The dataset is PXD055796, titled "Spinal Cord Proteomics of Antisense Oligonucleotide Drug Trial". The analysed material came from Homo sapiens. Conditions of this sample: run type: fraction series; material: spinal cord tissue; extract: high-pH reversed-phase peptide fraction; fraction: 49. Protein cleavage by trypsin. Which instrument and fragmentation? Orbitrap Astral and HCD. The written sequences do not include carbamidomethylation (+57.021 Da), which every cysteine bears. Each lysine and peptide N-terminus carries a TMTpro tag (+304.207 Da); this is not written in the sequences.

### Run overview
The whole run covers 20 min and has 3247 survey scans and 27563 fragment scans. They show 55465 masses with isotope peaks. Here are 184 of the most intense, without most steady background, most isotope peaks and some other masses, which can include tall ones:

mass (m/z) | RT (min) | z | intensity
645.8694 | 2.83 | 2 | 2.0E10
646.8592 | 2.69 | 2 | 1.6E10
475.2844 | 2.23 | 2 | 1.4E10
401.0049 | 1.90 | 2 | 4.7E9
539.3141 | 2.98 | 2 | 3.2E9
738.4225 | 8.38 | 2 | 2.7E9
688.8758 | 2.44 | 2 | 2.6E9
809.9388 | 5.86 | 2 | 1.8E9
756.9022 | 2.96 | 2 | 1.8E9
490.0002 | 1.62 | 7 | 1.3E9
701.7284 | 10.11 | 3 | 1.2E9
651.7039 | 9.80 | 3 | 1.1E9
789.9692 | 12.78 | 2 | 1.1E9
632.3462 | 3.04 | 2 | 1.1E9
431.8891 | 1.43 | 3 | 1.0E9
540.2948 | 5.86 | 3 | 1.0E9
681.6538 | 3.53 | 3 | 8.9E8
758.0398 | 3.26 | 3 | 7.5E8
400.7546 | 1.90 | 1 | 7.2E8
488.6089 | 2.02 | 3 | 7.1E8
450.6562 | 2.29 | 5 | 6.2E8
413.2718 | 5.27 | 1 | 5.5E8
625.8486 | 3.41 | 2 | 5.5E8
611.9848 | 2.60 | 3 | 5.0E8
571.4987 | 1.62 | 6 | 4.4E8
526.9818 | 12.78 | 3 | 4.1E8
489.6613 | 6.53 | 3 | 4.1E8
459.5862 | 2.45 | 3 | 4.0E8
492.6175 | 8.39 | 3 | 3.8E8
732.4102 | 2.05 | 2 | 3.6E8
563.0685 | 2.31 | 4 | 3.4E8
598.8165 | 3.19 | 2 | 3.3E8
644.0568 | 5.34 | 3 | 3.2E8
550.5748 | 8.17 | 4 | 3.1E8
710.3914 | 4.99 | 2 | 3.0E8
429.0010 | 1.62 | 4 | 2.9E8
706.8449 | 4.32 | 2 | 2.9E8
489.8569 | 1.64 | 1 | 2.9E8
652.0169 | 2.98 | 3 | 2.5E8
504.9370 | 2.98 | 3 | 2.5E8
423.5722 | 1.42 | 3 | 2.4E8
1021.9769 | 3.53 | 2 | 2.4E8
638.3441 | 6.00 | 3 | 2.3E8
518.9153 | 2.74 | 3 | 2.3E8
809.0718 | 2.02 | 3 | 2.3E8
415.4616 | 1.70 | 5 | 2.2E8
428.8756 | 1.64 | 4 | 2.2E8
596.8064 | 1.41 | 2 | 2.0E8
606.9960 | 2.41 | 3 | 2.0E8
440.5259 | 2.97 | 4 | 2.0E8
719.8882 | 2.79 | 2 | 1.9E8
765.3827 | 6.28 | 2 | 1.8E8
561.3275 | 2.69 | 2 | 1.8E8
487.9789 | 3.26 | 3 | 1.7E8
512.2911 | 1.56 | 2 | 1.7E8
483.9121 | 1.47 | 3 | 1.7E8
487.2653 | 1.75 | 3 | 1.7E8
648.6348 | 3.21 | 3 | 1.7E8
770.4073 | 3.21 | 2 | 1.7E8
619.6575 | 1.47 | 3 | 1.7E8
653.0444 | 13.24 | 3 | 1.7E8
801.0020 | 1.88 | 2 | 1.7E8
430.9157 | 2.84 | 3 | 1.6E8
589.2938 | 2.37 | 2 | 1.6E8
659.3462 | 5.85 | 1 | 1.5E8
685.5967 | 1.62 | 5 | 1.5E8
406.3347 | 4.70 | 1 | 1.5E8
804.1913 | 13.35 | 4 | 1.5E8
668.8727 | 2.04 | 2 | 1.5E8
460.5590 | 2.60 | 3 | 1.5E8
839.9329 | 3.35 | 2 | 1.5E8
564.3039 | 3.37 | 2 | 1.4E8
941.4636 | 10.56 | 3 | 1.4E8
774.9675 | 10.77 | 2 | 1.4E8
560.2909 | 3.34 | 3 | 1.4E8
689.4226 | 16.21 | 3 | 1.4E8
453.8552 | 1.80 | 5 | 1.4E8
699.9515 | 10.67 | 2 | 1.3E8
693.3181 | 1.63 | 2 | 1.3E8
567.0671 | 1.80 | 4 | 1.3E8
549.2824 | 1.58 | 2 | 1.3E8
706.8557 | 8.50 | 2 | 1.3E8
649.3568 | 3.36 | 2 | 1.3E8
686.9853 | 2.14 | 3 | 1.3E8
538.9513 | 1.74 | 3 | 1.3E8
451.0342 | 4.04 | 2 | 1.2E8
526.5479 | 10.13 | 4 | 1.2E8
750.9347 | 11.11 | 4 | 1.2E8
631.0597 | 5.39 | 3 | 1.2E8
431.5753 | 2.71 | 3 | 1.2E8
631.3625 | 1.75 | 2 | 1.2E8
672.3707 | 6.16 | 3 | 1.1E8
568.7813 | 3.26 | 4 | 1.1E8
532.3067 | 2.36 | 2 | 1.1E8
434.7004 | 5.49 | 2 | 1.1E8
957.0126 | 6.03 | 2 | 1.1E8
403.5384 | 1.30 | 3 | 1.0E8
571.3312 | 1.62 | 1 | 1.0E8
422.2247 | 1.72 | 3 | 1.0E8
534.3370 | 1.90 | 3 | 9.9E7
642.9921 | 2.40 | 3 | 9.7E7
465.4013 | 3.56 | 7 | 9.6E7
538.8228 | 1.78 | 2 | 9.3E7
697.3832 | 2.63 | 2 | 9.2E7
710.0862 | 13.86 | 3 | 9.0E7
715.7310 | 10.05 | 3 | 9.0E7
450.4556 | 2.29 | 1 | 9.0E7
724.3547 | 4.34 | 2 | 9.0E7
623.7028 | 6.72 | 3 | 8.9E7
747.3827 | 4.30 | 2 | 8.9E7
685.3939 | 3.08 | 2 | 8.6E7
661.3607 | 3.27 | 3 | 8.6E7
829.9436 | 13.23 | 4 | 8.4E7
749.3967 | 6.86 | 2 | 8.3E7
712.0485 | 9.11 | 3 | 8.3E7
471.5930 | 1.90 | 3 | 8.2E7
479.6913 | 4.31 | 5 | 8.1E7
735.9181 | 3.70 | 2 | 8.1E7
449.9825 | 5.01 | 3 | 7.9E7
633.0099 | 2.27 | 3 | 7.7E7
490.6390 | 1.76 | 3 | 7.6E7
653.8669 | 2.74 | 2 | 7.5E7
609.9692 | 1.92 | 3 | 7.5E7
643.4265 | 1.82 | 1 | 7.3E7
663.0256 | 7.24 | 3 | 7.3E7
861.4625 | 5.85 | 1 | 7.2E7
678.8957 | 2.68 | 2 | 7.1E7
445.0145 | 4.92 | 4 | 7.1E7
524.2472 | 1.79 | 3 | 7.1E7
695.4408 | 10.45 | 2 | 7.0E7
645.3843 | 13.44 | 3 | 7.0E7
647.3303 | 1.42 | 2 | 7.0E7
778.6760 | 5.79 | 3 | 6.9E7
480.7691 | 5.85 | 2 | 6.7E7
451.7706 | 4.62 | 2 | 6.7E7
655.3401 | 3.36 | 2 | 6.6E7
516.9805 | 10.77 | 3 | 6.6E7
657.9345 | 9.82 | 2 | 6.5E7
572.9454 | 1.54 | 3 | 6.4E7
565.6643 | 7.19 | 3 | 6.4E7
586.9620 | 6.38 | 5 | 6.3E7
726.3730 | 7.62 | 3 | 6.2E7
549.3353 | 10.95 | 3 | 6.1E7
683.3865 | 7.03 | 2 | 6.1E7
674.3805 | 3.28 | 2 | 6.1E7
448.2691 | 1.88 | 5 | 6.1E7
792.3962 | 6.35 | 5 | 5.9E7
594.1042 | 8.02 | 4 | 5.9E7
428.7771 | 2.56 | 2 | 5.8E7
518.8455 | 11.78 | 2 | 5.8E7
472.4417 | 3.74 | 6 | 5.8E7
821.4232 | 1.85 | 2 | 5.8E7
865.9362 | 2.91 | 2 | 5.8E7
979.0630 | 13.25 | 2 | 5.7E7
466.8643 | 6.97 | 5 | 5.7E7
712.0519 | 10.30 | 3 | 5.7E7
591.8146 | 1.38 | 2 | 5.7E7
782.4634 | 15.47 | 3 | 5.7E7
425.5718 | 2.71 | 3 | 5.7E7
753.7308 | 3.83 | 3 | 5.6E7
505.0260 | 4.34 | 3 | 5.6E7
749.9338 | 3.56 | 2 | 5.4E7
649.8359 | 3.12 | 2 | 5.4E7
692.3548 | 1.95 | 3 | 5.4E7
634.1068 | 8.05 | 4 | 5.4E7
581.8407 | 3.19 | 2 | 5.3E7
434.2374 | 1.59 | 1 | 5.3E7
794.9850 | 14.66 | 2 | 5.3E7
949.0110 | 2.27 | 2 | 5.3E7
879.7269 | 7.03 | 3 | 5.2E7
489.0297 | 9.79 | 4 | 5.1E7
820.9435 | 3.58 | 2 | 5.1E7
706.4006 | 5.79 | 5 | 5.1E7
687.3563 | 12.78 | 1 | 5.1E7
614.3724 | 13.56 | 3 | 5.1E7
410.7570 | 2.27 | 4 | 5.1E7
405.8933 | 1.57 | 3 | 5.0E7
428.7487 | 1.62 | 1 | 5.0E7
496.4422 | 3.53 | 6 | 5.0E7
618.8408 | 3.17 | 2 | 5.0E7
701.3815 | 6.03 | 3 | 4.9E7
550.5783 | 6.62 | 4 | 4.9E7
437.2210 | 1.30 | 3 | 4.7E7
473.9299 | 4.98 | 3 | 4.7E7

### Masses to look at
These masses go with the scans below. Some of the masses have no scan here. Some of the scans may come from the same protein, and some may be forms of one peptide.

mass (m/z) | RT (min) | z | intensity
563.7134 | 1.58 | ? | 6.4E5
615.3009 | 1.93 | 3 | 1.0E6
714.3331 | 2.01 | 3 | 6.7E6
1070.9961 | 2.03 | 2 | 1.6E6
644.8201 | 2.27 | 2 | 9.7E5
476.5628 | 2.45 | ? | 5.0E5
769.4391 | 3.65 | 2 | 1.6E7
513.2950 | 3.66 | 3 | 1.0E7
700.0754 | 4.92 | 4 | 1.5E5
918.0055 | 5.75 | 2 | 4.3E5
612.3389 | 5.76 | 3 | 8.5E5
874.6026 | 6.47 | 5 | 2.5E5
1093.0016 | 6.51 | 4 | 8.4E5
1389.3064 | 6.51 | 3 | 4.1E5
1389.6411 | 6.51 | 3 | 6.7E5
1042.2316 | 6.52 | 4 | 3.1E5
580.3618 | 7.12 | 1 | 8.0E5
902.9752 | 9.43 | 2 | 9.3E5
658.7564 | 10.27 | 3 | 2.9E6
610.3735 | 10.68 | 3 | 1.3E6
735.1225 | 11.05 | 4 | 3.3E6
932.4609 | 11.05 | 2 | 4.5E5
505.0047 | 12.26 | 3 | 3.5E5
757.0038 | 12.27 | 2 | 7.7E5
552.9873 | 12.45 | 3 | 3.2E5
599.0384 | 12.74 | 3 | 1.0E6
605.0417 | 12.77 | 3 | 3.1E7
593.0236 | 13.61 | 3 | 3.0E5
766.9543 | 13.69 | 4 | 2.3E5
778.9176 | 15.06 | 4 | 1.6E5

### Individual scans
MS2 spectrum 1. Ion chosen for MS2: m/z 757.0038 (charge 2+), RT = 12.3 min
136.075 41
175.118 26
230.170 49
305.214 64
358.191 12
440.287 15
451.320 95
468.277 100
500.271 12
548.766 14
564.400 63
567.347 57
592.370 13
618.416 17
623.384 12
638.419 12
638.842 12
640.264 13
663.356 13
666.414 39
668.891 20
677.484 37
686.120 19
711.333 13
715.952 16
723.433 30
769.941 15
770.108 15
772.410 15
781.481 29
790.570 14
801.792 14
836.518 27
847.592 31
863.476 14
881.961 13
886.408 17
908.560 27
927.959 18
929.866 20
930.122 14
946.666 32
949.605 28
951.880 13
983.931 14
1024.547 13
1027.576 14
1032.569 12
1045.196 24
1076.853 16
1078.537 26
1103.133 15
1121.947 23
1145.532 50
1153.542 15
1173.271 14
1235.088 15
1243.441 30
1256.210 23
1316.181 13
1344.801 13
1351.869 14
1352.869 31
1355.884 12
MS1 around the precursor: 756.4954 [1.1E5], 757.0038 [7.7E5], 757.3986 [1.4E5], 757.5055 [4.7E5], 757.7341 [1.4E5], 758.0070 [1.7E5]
Rank 1: YVVGLIIK
Posterior probability: 99%
Close rivals: none found
Source protein: Exportin-1 (XPO1, O14980)
Assignments:
Imm-Y 136.075
tag ion 305.214
a1 440.287
y1 451.320
b1 468.277
y2 564.400
b2 567.347
a3 638.419
b3 666.414
y3 677.484
b4 723.433
y4 790.570
b5 836.518
y5 847.592
y6 946.666
b6 949.605

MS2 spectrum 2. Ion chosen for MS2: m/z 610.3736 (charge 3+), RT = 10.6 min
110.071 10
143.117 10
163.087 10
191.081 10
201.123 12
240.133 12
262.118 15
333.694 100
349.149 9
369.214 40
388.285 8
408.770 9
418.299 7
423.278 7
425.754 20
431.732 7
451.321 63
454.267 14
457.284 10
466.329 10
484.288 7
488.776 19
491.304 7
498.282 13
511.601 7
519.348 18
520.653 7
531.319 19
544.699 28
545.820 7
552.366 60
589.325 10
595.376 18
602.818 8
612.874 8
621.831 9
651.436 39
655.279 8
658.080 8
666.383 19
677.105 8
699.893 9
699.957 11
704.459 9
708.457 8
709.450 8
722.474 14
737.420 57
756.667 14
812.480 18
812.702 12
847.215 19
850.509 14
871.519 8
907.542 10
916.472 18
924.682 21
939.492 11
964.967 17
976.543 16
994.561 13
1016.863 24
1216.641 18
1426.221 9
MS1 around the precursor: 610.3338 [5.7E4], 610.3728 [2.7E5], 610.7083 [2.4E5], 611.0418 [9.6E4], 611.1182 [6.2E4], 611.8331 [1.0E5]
Rank 1: TLM(+15.99)ALGSLAVTK
Posterior probability: 99%
Close rivals: none found
Source protein: Transgelin (TAGLN, Q01995)
Assignments:
y1 451.321
b2 519.348
y2 552.366
y3 651.436
b3 666.383
y4-H2O 704.459
y4 722.474
b4 737.420
b5 850.509
b7-H2O 976.543
b7 994.561

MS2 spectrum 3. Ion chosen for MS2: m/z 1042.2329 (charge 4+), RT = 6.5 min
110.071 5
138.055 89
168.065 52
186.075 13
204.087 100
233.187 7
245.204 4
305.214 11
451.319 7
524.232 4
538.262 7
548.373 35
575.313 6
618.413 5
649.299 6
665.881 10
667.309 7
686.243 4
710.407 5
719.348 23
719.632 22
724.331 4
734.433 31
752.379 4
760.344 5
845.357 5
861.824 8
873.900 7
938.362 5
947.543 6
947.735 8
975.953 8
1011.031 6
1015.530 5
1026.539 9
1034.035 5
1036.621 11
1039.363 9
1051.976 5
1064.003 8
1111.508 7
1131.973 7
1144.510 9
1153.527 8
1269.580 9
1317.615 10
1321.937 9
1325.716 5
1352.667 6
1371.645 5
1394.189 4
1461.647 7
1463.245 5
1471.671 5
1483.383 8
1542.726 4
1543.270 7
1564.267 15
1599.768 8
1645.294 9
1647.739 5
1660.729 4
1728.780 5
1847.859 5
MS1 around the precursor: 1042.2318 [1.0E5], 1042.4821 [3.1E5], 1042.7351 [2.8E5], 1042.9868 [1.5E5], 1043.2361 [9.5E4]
Rank 1: GTNESDSATTQFTTEIDAPK carrying about 1445 Da of N-glycan of unsettled composition
Posterior probability: 90%
Close rivals: none found
Source protein: Tenascin-R (TNR, Q92752)
Assignments:
HexNAc fragment 138.055
HexNAc-2H2O 168.065
HexNAc-H2O 186.075
HexNAc 204.087
tag ion 305.214
y1 451.319
y2 548.373
y4 734.433
y17-H2O²⁺ 1064.003
y9 1325.716
Y2²⁺ 1564.267
Y3²⁺ 1645.294
b14-NH3 1728.780

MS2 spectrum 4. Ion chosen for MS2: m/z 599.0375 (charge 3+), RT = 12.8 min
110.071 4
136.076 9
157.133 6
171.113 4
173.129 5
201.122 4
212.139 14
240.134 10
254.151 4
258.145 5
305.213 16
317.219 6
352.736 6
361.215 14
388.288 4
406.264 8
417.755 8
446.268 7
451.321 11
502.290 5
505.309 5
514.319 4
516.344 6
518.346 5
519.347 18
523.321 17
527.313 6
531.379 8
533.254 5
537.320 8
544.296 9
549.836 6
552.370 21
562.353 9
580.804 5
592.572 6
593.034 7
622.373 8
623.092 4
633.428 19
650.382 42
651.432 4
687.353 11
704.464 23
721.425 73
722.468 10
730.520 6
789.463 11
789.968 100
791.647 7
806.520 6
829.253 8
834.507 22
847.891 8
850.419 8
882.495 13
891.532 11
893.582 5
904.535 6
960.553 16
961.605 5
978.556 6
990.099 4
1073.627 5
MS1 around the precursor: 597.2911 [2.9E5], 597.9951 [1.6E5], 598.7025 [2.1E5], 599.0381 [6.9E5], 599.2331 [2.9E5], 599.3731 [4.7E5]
Rank 1: no peptide assigned

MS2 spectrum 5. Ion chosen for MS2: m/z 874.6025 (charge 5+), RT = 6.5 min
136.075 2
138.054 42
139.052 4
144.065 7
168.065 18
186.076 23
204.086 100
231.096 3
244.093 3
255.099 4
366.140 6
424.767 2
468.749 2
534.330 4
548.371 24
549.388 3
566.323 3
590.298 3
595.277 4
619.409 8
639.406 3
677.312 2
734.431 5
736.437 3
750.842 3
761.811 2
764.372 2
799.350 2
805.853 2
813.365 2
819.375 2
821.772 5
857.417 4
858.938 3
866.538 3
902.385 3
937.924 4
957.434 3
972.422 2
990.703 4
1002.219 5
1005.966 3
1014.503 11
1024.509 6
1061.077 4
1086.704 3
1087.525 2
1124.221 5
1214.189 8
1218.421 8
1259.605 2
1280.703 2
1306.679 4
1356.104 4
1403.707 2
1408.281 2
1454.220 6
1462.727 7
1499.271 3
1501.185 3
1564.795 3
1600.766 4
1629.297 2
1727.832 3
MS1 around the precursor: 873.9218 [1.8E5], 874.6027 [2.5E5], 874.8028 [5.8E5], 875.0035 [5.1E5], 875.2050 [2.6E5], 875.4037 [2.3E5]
Rank 1: no peptide assigned

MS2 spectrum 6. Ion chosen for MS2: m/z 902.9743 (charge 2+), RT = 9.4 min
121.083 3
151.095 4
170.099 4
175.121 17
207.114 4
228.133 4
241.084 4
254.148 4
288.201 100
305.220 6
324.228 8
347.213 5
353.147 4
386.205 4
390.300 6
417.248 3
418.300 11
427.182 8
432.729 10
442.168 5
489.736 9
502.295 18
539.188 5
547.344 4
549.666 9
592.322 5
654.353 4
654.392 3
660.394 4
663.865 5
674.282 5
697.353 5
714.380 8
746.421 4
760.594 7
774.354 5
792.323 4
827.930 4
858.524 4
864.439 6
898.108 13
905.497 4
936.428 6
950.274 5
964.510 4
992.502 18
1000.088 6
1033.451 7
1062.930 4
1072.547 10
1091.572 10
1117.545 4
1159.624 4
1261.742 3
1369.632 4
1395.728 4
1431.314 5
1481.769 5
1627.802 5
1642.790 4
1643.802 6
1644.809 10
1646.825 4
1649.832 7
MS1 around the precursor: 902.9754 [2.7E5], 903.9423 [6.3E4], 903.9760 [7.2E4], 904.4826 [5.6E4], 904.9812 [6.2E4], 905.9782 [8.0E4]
Rank 1: IEGEMQVPDVDIR
Posterior probability: 99%
Close rivals: none found
Source protein: Neuroblast differentiation-associated protein AHNAK (AHNAK, Q09666)
Assignments:
y1 175.121
internal QV 228.133
y2 288.201
y3-NH3 386.205
a1 390.300
b1 418.300
internal PDVD 427.182
y4 502.295
b2 547.344
y6-NH3 697.353
y6 714.380
b5 864.439
a6 964.510
b6 992.502
y9 1072.547
b7 1091.572
y12-H2O 1369.632

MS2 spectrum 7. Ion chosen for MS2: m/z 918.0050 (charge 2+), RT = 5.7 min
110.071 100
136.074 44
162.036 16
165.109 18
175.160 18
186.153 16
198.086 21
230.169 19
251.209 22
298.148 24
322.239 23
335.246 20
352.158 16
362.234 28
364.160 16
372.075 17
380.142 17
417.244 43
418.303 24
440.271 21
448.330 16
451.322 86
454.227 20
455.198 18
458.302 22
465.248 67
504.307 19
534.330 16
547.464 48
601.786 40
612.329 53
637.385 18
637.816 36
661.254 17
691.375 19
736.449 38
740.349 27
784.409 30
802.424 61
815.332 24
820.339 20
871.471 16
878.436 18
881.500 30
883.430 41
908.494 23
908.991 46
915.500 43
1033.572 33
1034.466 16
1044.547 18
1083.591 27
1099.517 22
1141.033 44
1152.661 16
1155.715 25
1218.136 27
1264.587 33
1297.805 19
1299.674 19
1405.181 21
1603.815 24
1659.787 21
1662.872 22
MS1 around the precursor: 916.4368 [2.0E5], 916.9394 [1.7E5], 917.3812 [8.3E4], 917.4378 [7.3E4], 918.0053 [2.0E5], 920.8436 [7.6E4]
Rank 1: GPEVDIEGPEGK
Posterior probability: 99%
Close rivals: none found
Source protein: Neuroblast differentiation-associated protein AHNAK (AHNAK, Q09666)
Assignments:
b1 362.234
y1 451.322
y3 637.385
b5-H2O 784.409
b5 802.424
precursor-H2O²⁺ 908.991
b6 915.500
y7 1033.572
b7 1044.547

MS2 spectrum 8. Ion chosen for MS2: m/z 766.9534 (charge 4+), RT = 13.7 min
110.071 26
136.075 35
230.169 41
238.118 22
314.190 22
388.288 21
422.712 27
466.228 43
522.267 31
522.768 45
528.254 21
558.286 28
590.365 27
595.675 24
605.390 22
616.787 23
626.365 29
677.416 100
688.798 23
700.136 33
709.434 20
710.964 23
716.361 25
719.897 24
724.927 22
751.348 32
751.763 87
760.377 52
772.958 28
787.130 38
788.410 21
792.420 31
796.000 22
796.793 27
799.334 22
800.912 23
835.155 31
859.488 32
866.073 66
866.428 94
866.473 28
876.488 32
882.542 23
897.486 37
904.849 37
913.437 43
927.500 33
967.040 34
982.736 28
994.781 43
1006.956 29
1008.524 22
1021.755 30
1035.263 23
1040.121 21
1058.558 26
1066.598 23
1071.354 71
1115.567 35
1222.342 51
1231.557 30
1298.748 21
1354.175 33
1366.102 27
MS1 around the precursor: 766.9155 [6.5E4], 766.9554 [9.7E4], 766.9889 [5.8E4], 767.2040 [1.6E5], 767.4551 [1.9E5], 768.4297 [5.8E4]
Rank 1: M(+15.99)TYQSIAIVFGPTLLKPEK
Posterior probability: 60%
Close rivals: anything else (40%)
Source protein: Rho GTPase-activating protein 12 (ARHGAP12, Q8IWW6), if the peptide is right
Assignments:
Imm-Y 136.075
y3 677.416
b3 716.361
y9²⁺ 796.000
b5-H2O 913.437
b7 1115.567
b18-H2O²⁺ 1298.748

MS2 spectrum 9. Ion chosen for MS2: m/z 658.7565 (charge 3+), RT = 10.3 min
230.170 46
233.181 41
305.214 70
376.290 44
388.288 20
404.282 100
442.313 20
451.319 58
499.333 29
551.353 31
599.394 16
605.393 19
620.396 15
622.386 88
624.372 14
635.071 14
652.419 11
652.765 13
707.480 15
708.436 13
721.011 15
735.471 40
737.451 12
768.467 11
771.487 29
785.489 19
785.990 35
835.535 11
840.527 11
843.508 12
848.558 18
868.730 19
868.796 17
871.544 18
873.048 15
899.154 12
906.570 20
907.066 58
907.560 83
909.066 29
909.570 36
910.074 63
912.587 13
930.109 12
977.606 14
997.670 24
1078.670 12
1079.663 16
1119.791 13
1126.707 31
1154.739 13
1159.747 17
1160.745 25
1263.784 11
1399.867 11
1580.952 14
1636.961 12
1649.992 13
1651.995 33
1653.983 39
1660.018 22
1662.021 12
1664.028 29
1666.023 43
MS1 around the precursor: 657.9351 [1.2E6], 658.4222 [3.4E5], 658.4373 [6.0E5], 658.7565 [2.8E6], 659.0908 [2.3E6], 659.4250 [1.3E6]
Rank 1: VFAILENKK
Posterior probability: 99%
Close rivals: none found
Source protein: Tenascin (TNC, P24821)
Assignments:
tag ion 305.214
a1 376.290
b1 404.282
y2²⁺ 442.313
y1 451.319
y3²⁺ 499.333
b2 551.353
y5²⁺ 620.396
b3 622.386
precursor-H2O³⁺ 652.765
a4 707.480
b4 735.471
y8²⁺ 785.990
b5 848.558
b6 977.606
y3 997.670
y4 1126.707

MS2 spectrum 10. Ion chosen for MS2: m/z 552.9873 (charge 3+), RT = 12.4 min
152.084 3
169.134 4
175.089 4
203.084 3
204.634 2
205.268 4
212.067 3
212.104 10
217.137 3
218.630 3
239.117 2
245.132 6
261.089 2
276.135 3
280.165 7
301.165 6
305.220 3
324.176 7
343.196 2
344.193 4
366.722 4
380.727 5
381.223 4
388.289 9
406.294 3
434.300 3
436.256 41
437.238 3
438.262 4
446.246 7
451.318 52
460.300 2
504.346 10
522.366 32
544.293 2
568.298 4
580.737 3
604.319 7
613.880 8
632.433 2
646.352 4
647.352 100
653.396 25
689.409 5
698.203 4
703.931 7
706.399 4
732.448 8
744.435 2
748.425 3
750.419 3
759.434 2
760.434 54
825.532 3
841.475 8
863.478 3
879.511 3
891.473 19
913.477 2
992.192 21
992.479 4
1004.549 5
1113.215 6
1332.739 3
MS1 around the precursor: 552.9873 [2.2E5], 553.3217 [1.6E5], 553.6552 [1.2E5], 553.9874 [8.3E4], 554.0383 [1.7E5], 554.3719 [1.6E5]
Rank 1: MPNLMLMAK
Posterior probability: 99%
Close rivals: none found
Source protein: Phosphatidylinositol 4,5-bisphosphate 3-kinase catalytic subunit alpha isoform (PIK3CA, P42336)
Assignments:
internal MA-CO 175.089
internal MA 203.084
internal PN 212.104
internal LM-CO 217.137
internal LM 245.132
y1-NH3 434.300
b1 436.256
y1 451.318
y2-H2O 504.346
y2 522.366
b3 647.352
y3 653.396
b4 760.434
a5 863.478
b5 891.473
b6 1004.549

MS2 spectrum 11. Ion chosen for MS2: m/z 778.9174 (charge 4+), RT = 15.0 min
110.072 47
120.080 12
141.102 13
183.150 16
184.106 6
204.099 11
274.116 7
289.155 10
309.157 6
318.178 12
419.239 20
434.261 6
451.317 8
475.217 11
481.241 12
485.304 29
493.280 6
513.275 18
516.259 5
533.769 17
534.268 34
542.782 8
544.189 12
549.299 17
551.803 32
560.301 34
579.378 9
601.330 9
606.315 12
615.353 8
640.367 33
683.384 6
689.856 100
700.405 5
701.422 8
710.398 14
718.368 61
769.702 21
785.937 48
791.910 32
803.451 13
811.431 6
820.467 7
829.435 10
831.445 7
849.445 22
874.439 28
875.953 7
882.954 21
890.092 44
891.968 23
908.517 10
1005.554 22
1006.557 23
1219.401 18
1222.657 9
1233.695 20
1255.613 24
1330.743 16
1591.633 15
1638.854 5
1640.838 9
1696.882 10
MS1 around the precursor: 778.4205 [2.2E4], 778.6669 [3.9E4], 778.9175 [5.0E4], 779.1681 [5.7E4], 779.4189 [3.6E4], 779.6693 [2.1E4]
Rank 1: RPDFMDALQGFLSPLNPAHQLGNLR with an M+1 precursor
Posterior probability: 90%
Close rivals: none found
Source protein: Phosphatidylinositol 4,5-bisphosphate 3-kinase catalytic subunit alpha isoform (PIK3CA, P42336)
Assignments:
Imm-H 110.072
Imm-F 120.080
internal GFL 318.178
y7²⁺ 419.239
internal PLNPA 493.280
b6²⁺ 533.769
b6²⁺ isotope 534.268
y10²⁺ 560.301
y6-NH3 683.384
b9²⁺ 689.856
y6 700.405
b10²⁺ 718.368
b11²⁺ 791.910
b4-NH3 803.451
b4 820.467
b13-H2O²⁺ 882.954
b13²⁺ 891.968
y8 908.517
y9 1005.554
y9 isotope 1006.557

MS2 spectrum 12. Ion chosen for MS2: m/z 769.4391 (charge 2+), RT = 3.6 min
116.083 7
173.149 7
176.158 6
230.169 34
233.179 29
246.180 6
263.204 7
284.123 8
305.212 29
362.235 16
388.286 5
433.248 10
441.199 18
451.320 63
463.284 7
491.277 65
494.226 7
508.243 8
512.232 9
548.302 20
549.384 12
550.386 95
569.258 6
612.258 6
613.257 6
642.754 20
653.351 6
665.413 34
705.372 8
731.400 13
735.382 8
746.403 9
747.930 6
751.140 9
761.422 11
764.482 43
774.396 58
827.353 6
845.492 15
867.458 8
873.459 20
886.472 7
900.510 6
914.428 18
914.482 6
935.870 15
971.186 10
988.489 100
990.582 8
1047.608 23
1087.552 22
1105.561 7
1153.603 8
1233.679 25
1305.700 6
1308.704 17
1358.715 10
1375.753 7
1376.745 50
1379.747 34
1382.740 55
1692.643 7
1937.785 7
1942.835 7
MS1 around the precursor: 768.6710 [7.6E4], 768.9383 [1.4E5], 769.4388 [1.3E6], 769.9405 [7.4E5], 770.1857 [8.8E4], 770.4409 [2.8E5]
Rank 1: GEGPEVDVK
Posterior probability: 99%
Close rivals: none found
Source protein: Neuroblast differentiation-associated protein AHNAK (AHNAK, Q09666)
Assignments:
internal EGP 284.123
tag ion 305.212
b1 362.235
internal PEVD 441.199
y1 451.320
a2 463.284
b2 491.277
b3 548.302
y2 550.386
y3 665.413
a5 746.403
y4 764.482
b5 774.396
b6 873.459
b7 988.489
y6 990.582
y7 1047.608
b8 1087.552

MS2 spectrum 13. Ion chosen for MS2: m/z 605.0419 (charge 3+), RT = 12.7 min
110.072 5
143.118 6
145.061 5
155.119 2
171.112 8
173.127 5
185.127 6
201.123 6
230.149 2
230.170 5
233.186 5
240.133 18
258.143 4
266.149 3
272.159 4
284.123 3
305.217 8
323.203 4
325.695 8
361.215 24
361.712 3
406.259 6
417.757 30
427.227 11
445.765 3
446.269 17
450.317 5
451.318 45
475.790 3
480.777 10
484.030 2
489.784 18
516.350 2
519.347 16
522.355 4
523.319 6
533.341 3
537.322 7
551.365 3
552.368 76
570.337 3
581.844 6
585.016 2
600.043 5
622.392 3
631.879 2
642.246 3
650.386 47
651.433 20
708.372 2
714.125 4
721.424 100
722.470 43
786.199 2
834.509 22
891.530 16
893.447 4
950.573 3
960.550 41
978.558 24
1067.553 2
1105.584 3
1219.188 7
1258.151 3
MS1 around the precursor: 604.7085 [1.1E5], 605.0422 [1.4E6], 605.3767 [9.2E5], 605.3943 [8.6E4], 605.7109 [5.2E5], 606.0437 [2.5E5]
Relative to scan 2, the neutral mass is about 16.00 Da lighter. The peaks in common include that scan's b2, y1, y2, y3 and y4. Moved by the same mass: scan 2's b3 to 650.386, b4 to 721.424, b5 to 834.509, b7 to 978.558.
Rank 1: TLMALGSLAVTK
Posterior probability: 99%
Close rivals: none found
Source protein: Transgelin (TAGLN, Q01995)
Assignments:
internal LG-CO 143.118
internal GS 145.061
internal LG 171.112
internal SL-CO 173.127
internal AL 185.127
internal SL 201.123
internal LGS-H2O 240.133
internal LGS 258.143
internal SLA 272.159
tag ion 305.217
b1 406.259
y1 451.318
b2 519.347
y2 552.368
a3 622.392
b3 650.386
y3 651.433
b4 721.424
y4 722.470
b5 834.509
b6 891.530
a7 950.573
b7-H2O 960.550
b7 978.558

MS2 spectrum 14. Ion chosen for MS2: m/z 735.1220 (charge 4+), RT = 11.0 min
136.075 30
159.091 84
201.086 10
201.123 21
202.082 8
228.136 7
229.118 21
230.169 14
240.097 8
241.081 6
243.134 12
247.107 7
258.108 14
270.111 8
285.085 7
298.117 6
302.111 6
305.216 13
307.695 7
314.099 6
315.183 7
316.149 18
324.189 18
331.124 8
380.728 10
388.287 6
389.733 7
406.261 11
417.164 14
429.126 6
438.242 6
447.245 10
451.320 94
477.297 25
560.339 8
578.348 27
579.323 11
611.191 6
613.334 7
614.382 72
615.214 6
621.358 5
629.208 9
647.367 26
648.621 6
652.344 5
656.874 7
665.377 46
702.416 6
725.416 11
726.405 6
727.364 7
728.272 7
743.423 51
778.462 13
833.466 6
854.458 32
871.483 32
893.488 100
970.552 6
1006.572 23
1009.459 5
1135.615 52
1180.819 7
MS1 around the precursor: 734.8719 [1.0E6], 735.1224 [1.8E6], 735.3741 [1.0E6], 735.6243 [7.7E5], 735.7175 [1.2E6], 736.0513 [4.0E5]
Rank 1: TATSLDLEWDNSEAEVQEYK with an M+1 precursor
Posterior probability: 99%
Close rivals: none found
Source protein: Tenascin-R (TNR, Q92752)
Assignments:
Imm-Y 136.075
Imm-W 159.091
internal EA 201.086
internal SL 201.123
internal NS 202.082
internal VQ 228.136
internal LD 229.118
internal QE-H2O 240.097
internal LE 243.134
internal QE 258.108
internal WD 302.111
tag ion 305.216
y2²⁺ 307.695
internal SLD 316.149
internal NSE 331.124
b1 406.261
internal SEAE 417.164
y1 451.320
b2 477.297
b3-H2O 560.339
b3 578.348
y2 614.382
b4-H2O 647.367
b4 665.377
y3-H2O 725.416
y3-NH3 726.405
y3 743.423
b5 778.462
y4-NH3 854.458
y4 871.483
b6 893.488
y5 970.552
b7 1006.572
b8 1135.615

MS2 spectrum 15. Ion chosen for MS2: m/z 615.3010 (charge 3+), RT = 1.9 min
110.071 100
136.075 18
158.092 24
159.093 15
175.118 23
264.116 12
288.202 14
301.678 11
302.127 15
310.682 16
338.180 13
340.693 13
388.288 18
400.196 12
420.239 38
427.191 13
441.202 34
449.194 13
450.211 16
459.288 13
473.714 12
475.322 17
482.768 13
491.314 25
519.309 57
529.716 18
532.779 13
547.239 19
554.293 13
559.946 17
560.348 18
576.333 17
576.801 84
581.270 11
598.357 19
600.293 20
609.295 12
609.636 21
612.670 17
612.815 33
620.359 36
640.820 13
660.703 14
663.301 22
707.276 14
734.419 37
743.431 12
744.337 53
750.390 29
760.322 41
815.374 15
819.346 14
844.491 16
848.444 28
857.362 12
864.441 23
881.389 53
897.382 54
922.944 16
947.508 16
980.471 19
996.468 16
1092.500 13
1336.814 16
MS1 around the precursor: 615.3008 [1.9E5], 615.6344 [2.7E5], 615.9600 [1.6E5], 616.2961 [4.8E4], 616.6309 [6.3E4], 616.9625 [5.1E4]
Rank 1: DVTDDESFVDELR
Posterior probability: 90%
Close rivals: none found
Source protein: Sorting nexin-14 (SNX14, Q9Y5W7)
Assignments:
y1-NH3 158.092
y1 175.118
y2 288.202
b1 420.239
a2 491.314
b2 519.309
precursor-H2O³⁺ 609.295
precursor-NH3³⁺ 609.636
b3 620.359
y11²⁺ 663.301
y9-NH3 1092.500

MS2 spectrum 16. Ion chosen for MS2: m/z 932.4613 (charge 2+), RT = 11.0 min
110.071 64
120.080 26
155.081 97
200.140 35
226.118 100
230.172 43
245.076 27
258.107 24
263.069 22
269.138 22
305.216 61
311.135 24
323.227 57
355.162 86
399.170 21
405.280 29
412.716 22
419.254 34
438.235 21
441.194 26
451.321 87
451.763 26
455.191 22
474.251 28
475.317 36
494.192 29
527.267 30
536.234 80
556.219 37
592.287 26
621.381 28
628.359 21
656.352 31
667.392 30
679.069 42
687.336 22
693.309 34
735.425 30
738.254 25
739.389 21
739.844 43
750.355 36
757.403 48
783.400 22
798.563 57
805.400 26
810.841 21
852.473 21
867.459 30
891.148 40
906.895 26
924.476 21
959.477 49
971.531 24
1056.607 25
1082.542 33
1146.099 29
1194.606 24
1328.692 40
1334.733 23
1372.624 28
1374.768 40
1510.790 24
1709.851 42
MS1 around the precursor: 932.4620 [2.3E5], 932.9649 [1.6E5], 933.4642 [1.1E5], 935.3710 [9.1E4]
Rank 1: TSYTLTDLEPGAEY
Posterior probability: 60%
Close rivals: anything else (40%)
Source protein: Tenascin-R (TNR, Q92752), if the peptide is right
Assignments:
tag ion 305.216
y5 536.234
a3 628.359
b3 656.352
b4-H2O 739.389
b4 757.403
b5-H2O 852.473
b6 971.531
b9 1328.692

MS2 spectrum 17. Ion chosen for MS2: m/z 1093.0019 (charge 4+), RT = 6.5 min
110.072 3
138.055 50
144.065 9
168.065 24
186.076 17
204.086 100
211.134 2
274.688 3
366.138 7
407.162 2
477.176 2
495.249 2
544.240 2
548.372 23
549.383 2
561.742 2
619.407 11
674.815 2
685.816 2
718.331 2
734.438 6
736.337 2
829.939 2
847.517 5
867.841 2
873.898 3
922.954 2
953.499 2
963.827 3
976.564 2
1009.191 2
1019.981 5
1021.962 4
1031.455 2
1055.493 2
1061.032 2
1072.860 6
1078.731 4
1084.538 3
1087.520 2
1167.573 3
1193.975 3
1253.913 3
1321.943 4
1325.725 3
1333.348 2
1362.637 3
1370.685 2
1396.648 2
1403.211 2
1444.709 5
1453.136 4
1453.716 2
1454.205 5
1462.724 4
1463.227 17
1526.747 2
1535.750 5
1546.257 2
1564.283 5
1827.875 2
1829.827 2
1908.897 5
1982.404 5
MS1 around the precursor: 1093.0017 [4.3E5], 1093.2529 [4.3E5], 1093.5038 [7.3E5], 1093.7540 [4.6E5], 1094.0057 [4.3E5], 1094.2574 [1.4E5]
Rank 1: GTN(+1647.61)ESDSATTQFTTEIDAPK
Posterior probability: 90%
Close rivals: none found
Source protein: Tenascin-R (TNR, Q92752)
Assignments:
HexNAc fragment 138.055
HexNAc fragment 144.065
HexNAc-2H2O 168.065
HexNAc-H2O 186.076
HexNAc 204.086
y2²⁺ 274.688
HexHexNAc 366.138
y2 548.372
y3 619.407
y4 734.438
y5 847.517
y6 976.564
y9 1325.725
b11 1396.648
Y1²⁺ 1462.724
Y1+Fuc²⁺ 1535.750
Y2²⁺ 1564.283

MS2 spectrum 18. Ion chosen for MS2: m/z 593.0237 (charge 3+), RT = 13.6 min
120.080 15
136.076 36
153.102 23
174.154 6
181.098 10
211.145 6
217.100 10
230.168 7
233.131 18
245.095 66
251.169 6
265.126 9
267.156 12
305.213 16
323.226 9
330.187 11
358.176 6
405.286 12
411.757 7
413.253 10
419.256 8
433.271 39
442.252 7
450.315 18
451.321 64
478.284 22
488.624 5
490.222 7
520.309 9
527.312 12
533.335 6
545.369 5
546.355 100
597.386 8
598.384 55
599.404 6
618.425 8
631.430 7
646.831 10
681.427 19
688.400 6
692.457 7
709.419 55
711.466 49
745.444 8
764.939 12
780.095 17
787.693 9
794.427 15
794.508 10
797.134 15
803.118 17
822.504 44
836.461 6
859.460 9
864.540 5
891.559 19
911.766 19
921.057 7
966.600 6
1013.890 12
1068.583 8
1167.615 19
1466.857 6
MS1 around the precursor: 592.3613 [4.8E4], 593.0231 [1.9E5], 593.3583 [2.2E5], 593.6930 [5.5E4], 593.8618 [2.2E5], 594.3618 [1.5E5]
Rank 1: QLYLPM(+15.99)LFK
Posterior probability: 99%
Close rivals: none found
Source protein: Exportin-1 (XPO1, O14980)
Assignments:
Imm-F 120.080
Imm-Y 136.076
internal LP 211.145
internal PM(+15.99)-CO 217.100
internal PM(+15.99) 245.095
tag ion 305.213
internal LPM(+15.99) 358.176
b1 433.271
y1 451.321
y5²⁺ 478.284
b2 546.355
y2 598.384
a3 681.427
b3 709.419
y3 711.466
a4 794.508
b4 822.504
y5-CH4SO 891.559

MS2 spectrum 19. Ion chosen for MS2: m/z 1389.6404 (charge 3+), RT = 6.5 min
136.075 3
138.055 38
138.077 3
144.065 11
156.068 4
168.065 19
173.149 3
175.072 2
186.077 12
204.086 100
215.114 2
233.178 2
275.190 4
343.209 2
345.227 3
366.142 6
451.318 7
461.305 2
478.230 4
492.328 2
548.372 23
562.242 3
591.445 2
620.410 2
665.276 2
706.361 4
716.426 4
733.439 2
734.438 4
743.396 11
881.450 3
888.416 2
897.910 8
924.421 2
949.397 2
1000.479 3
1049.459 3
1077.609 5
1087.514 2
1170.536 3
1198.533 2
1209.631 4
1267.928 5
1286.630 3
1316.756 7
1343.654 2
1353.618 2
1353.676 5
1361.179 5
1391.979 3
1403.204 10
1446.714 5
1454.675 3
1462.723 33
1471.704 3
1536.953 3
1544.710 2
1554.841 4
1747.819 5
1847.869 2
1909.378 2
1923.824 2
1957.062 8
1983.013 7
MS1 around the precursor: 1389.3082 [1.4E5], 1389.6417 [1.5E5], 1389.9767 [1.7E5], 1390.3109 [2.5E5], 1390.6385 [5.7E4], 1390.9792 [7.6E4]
Rank 1: GTNESDSATTQFTTEIDAPK carrying about 1445 Da of N-glycan of unsettled composition, taking the precursor as the M+1 isotope peak
Posterior probability: 90%
Close rivals: none found
Source protein: Tenascin-R (TNR, Q92752)
Assignments:
HexNAc fragment 138.055
HexNAc fragment 144.065
HexNAc-2H2O 168.065
HexNAc-H2O 186.077
HexNAc 204.086
HexHexNAc 366.142
y1 451.318
internal TTQF 478.230
y2 548.372
b4 706.361
y4-H2O 716.426
y4 734.438
b8-NH3 1049.459
y7 1077.609
Y0²⁺ 1361.179
Y1²⁺ 1462.723
y11 1554.841

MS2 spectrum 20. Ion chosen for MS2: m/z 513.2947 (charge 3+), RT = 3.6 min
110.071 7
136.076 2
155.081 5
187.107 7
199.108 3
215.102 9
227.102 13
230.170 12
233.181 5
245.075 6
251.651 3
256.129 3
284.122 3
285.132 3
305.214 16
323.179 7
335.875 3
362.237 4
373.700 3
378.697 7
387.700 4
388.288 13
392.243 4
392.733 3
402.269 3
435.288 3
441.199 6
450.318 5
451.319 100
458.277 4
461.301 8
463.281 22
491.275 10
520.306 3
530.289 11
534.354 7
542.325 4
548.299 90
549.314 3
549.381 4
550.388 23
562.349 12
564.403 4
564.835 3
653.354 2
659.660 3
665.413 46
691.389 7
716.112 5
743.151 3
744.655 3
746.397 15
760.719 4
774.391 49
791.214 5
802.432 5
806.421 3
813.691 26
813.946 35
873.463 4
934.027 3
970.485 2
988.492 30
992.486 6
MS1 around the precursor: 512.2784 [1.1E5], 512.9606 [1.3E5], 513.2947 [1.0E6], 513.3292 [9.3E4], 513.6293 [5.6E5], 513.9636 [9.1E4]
The same neutral mass as scan 12, in a different charge state and at about the same time. Recurring here: scan 12's b2, b3, b5, b6, b7, y1, y2 and y3.
Rank 1: GEGPEVDVK
Posterior probability: 99%
Close rivals: none found
Source protein: Neuroblast differentiation-associated protein AHNAK (AHNAK, Q09666)
Assignments:
internal GP 155.081
internal VD-CO 187.107
internal PE-CO 199.108
internal VD 215.102
internal PE 227.102
internal EGP 284.122
tag ion 305.214
b1 362.237
internal PEVD 441.199
y1 451.319
a2 463.281
b2 491.275
a3 520.306
b3-H2O 530.289
b3 548.299
y2 550.388
y3 665.413
a5 746.397
b5 774.391
b6 873.463
b7-H2O 970.485
b7 988.492

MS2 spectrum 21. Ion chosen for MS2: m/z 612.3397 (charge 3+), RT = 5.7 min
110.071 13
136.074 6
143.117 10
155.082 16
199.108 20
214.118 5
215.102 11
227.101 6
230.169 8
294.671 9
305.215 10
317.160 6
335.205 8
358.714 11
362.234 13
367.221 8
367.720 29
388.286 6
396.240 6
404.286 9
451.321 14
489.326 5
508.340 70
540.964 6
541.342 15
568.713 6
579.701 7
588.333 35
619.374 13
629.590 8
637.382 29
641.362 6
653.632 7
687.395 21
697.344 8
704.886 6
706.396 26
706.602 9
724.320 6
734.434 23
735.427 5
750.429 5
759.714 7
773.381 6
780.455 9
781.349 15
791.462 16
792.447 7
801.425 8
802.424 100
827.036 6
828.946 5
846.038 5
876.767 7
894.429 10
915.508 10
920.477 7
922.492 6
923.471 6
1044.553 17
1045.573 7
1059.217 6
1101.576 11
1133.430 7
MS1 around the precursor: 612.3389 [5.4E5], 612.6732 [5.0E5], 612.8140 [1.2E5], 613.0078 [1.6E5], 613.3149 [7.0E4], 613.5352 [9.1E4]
Same neutral mass as scan 7, at another charge and at about the same time. Recurring here: scan 7's b1, b5, b6, b7, y1 and y3.
Rank 1: GPEVDIEGPEGK
Posterior probability: 99%
Close rivals: none found
Source protein: Neuroblast differentiation-associated protein AHNAK (AHNAK, Q09666)
Assignments:
internal GP 155.082
internal PE-CO 199.108
internal VD 215.102
internal PE 227.101
tag ion 305.215
y4-H2O²⁺ 358.714
b1 362.234
y4²⁺ 367.720
y1 451.321
y2 508.340
b3 588.333
y3-H2O 619.374
y3 637.382
b4 687.395
y4 734.434
y5 791.462
b5 802.424
b6 915.508
b7 1044.553
b8 1101.576

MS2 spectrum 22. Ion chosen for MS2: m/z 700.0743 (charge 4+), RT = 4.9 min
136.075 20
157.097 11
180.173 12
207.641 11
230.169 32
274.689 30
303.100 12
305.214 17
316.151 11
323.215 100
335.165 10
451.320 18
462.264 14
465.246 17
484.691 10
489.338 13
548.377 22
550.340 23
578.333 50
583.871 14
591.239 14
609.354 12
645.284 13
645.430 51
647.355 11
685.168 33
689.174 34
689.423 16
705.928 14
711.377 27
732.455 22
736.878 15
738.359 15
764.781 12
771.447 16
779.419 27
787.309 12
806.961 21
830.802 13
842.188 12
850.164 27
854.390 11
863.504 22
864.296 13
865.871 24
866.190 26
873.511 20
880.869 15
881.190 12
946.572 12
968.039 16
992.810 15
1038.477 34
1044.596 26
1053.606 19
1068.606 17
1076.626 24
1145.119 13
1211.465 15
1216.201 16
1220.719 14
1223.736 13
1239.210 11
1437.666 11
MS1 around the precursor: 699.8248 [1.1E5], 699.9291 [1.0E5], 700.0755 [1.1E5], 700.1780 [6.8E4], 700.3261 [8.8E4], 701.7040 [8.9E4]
Rank 1: CICNEGYSGEDCSEVSPPK with an M+1 precursor
Posterior probability: 90%
Close rivals: none found
Source protein: Tenascin (TNC, P24821)
Assignments:
Imm-Y 136.075
y2²⁺ 274.689
tag ion 305.214
internal SEV 316.151
y3²⁺ 323.215
y1 451.320
b1 465.246
y2 548.377
a2 550.340
b2 578.333
y3 645.430
y4 732.455
b3 738.359
b6 1038.477

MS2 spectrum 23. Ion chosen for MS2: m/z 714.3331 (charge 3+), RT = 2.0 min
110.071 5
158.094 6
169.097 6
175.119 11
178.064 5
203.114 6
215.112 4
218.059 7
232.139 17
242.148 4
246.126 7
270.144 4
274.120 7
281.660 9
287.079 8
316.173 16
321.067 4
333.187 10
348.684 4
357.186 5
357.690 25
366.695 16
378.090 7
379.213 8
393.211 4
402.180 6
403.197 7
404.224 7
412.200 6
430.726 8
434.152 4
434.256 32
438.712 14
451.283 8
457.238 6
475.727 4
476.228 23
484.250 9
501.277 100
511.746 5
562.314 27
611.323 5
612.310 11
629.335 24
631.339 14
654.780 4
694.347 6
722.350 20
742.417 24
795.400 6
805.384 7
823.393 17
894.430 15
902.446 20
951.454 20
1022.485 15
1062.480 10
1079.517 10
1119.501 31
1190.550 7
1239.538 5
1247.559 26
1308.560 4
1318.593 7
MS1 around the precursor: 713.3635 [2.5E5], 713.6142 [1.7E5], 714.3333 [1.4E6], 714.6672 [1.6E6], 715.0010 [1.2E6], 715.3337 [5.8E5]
Rank 1: EQCTAGAGCCLQPATGR
Posterior probability: 99%
Close rivals: none found
Source protein: Tenascin (TNC, P24821)
Assignments:
y1-NH3 158.094
internal PA 169.097
y1 175.119
y2-NH3 215.112
internal GC 218.059
y2 232.139
internal LQ 242.148
internal CL-CO 246.126
internal PAT 270.144
internal CL 274.120
internal CC 321.067
y3 333.187
internal GCC 378.090
internal CLQ 402.180
y4 404.224
internal CCL 434.152
b1 434.256
y5-NH3 484.250
y5 501.277
b2 562.314
y6-H2O 611.323
y6-NH3 612.310
y6 629.335
a3 694.347
b3 722.350
y7 742.417
a4 795.400
b4-H2O 805.384
b4 823.393
b5 894.430
y8 902.446
b6 951.454
b7 1022.485
y9 1062.480
b8 1079.517
y10 1119.501
b9 1239.538
y12 1247.559
y13 1318.593

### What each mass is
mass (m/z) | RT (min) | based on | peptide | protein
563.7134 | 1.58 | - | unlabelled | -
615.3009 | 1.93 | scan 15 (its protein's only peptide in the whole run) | DVTDDESFVDELR | SNX14 (rests on one peptide)
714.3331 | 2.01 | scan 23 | EQCTAGAGCCLQPATGR | TNC
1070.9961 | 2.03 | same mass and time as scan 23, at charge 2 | EQCTAGAGCCLQPATGR | TNC
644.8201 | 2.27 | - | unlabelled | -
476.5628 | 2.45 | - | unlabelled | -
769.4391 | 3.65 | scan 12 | GEGPEVDVK | AHNAK
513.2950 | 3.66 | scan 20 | GEGPEVDVK | AHNAK
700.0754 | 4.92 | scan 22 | CICNEGYSGEDCSEVSPPK with an M+1 precursor | TNC
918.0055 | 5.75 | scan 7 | GPEVDIEGPEGK | AHNAK
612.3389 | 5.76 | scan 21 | GPEVDIEGPEGK | AHNAK
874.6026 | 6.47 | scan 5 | unlabelled | -
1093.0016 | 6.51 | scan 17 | GTN(+1647.61)ESDSATTQFTTEIDAPK | TNR
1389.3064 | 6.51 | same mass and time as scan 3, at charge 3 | GTNESDSATTQFTTEIDAPK carrying about 1445 Da of N-glycan of unsettled composition | TNR
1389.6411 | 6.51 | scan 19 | GTNESDSATTQFTTEIDAPK carrying about 1445 Da of N-glycan of unsettled composition, taking the precursor as the M+1 isotope peak | TNR
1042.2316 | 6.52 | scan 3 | GTNESDSATTQFTTEIDAPK plus an N-glycan near 1445 Da; its composition is open | TNR
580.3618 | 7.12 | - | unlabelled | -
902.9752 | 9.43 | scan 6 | IEGEMQVPDVDIR | AHNAK
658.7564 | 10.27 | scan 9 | VFAILENKK | TNC
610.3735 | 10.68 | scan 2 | TLM(+15.99)ALGSLAVTK | TAGLN
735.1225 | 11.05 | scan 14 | TATSLDLEWDNSEAEVQEYK with an M+1 precursor | TNR
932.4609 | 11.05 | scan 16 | TSYTLTDLEPGAEY (uncertain) | TNR, if the peptide is right
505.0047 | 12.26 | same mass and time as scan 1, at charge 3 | YVVGLIIK | XPO1
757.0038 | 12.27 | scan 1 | YVVGLIIK | XPO1
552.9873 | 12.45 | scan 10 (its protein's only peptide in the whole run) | MPNLMLMAK | PIK3CA (rests on one peptide)
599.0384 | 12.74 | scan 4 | unlabelled | -
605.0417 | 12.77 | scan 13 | TLMALGSLAVTK | TAGLN
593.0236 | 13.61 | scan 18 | QLYLPM(+15.99)LFK | XPO1
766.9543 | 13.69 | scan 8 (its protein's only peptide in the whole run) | M(+15.99)TYQSIAIVFGPTLLKPEK (uncertain) | ARHGAP12, if the peptide is right (rests on one peptide)
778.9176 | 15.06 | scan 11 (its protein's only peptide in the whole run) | RPDFMDALQGFLSPLNPAHQLGNLR with an M+1 precursor | PIK3CA (rests on one peptide)

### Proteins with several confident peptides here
- Scans 1 and 18: 2 peptides of Exportin-1 (XPO1, O14980). These scans cover residues 105-112 and 407-415 of its 1071 residues.
- Scans 3, 14, 17 and 19: 2 peptides of Tenascin-R (TNR, Q92752). These scans cover residues 579-598 and 606-625 of its 1358 residues. Scan 16 may belong here too.
- Scans 6, 7, 12, 20 and 21: 3 peptides of Neuroblast differentiation-associated protein AHNAK (AHNAK, Q09666). These scans cover residues 1092-1104, 1397-1405 and 4490-4501 of its 5890 residues.
- Scans 9, 22 and 23: 3 peptides of Tenascin (TNC, P24821). These scans cover residues 138-154, 609-627 and 692-700 of its 2201 residues.
- Scans 10 and 11: 2 peptides of Phosphatidylinositol 4,5-bisphosphate 3-kinase catalytic subunit alpha isoform (PIK3CA, P42336). These scans cover residues 282-290 and 741-765 of its 1068 residues.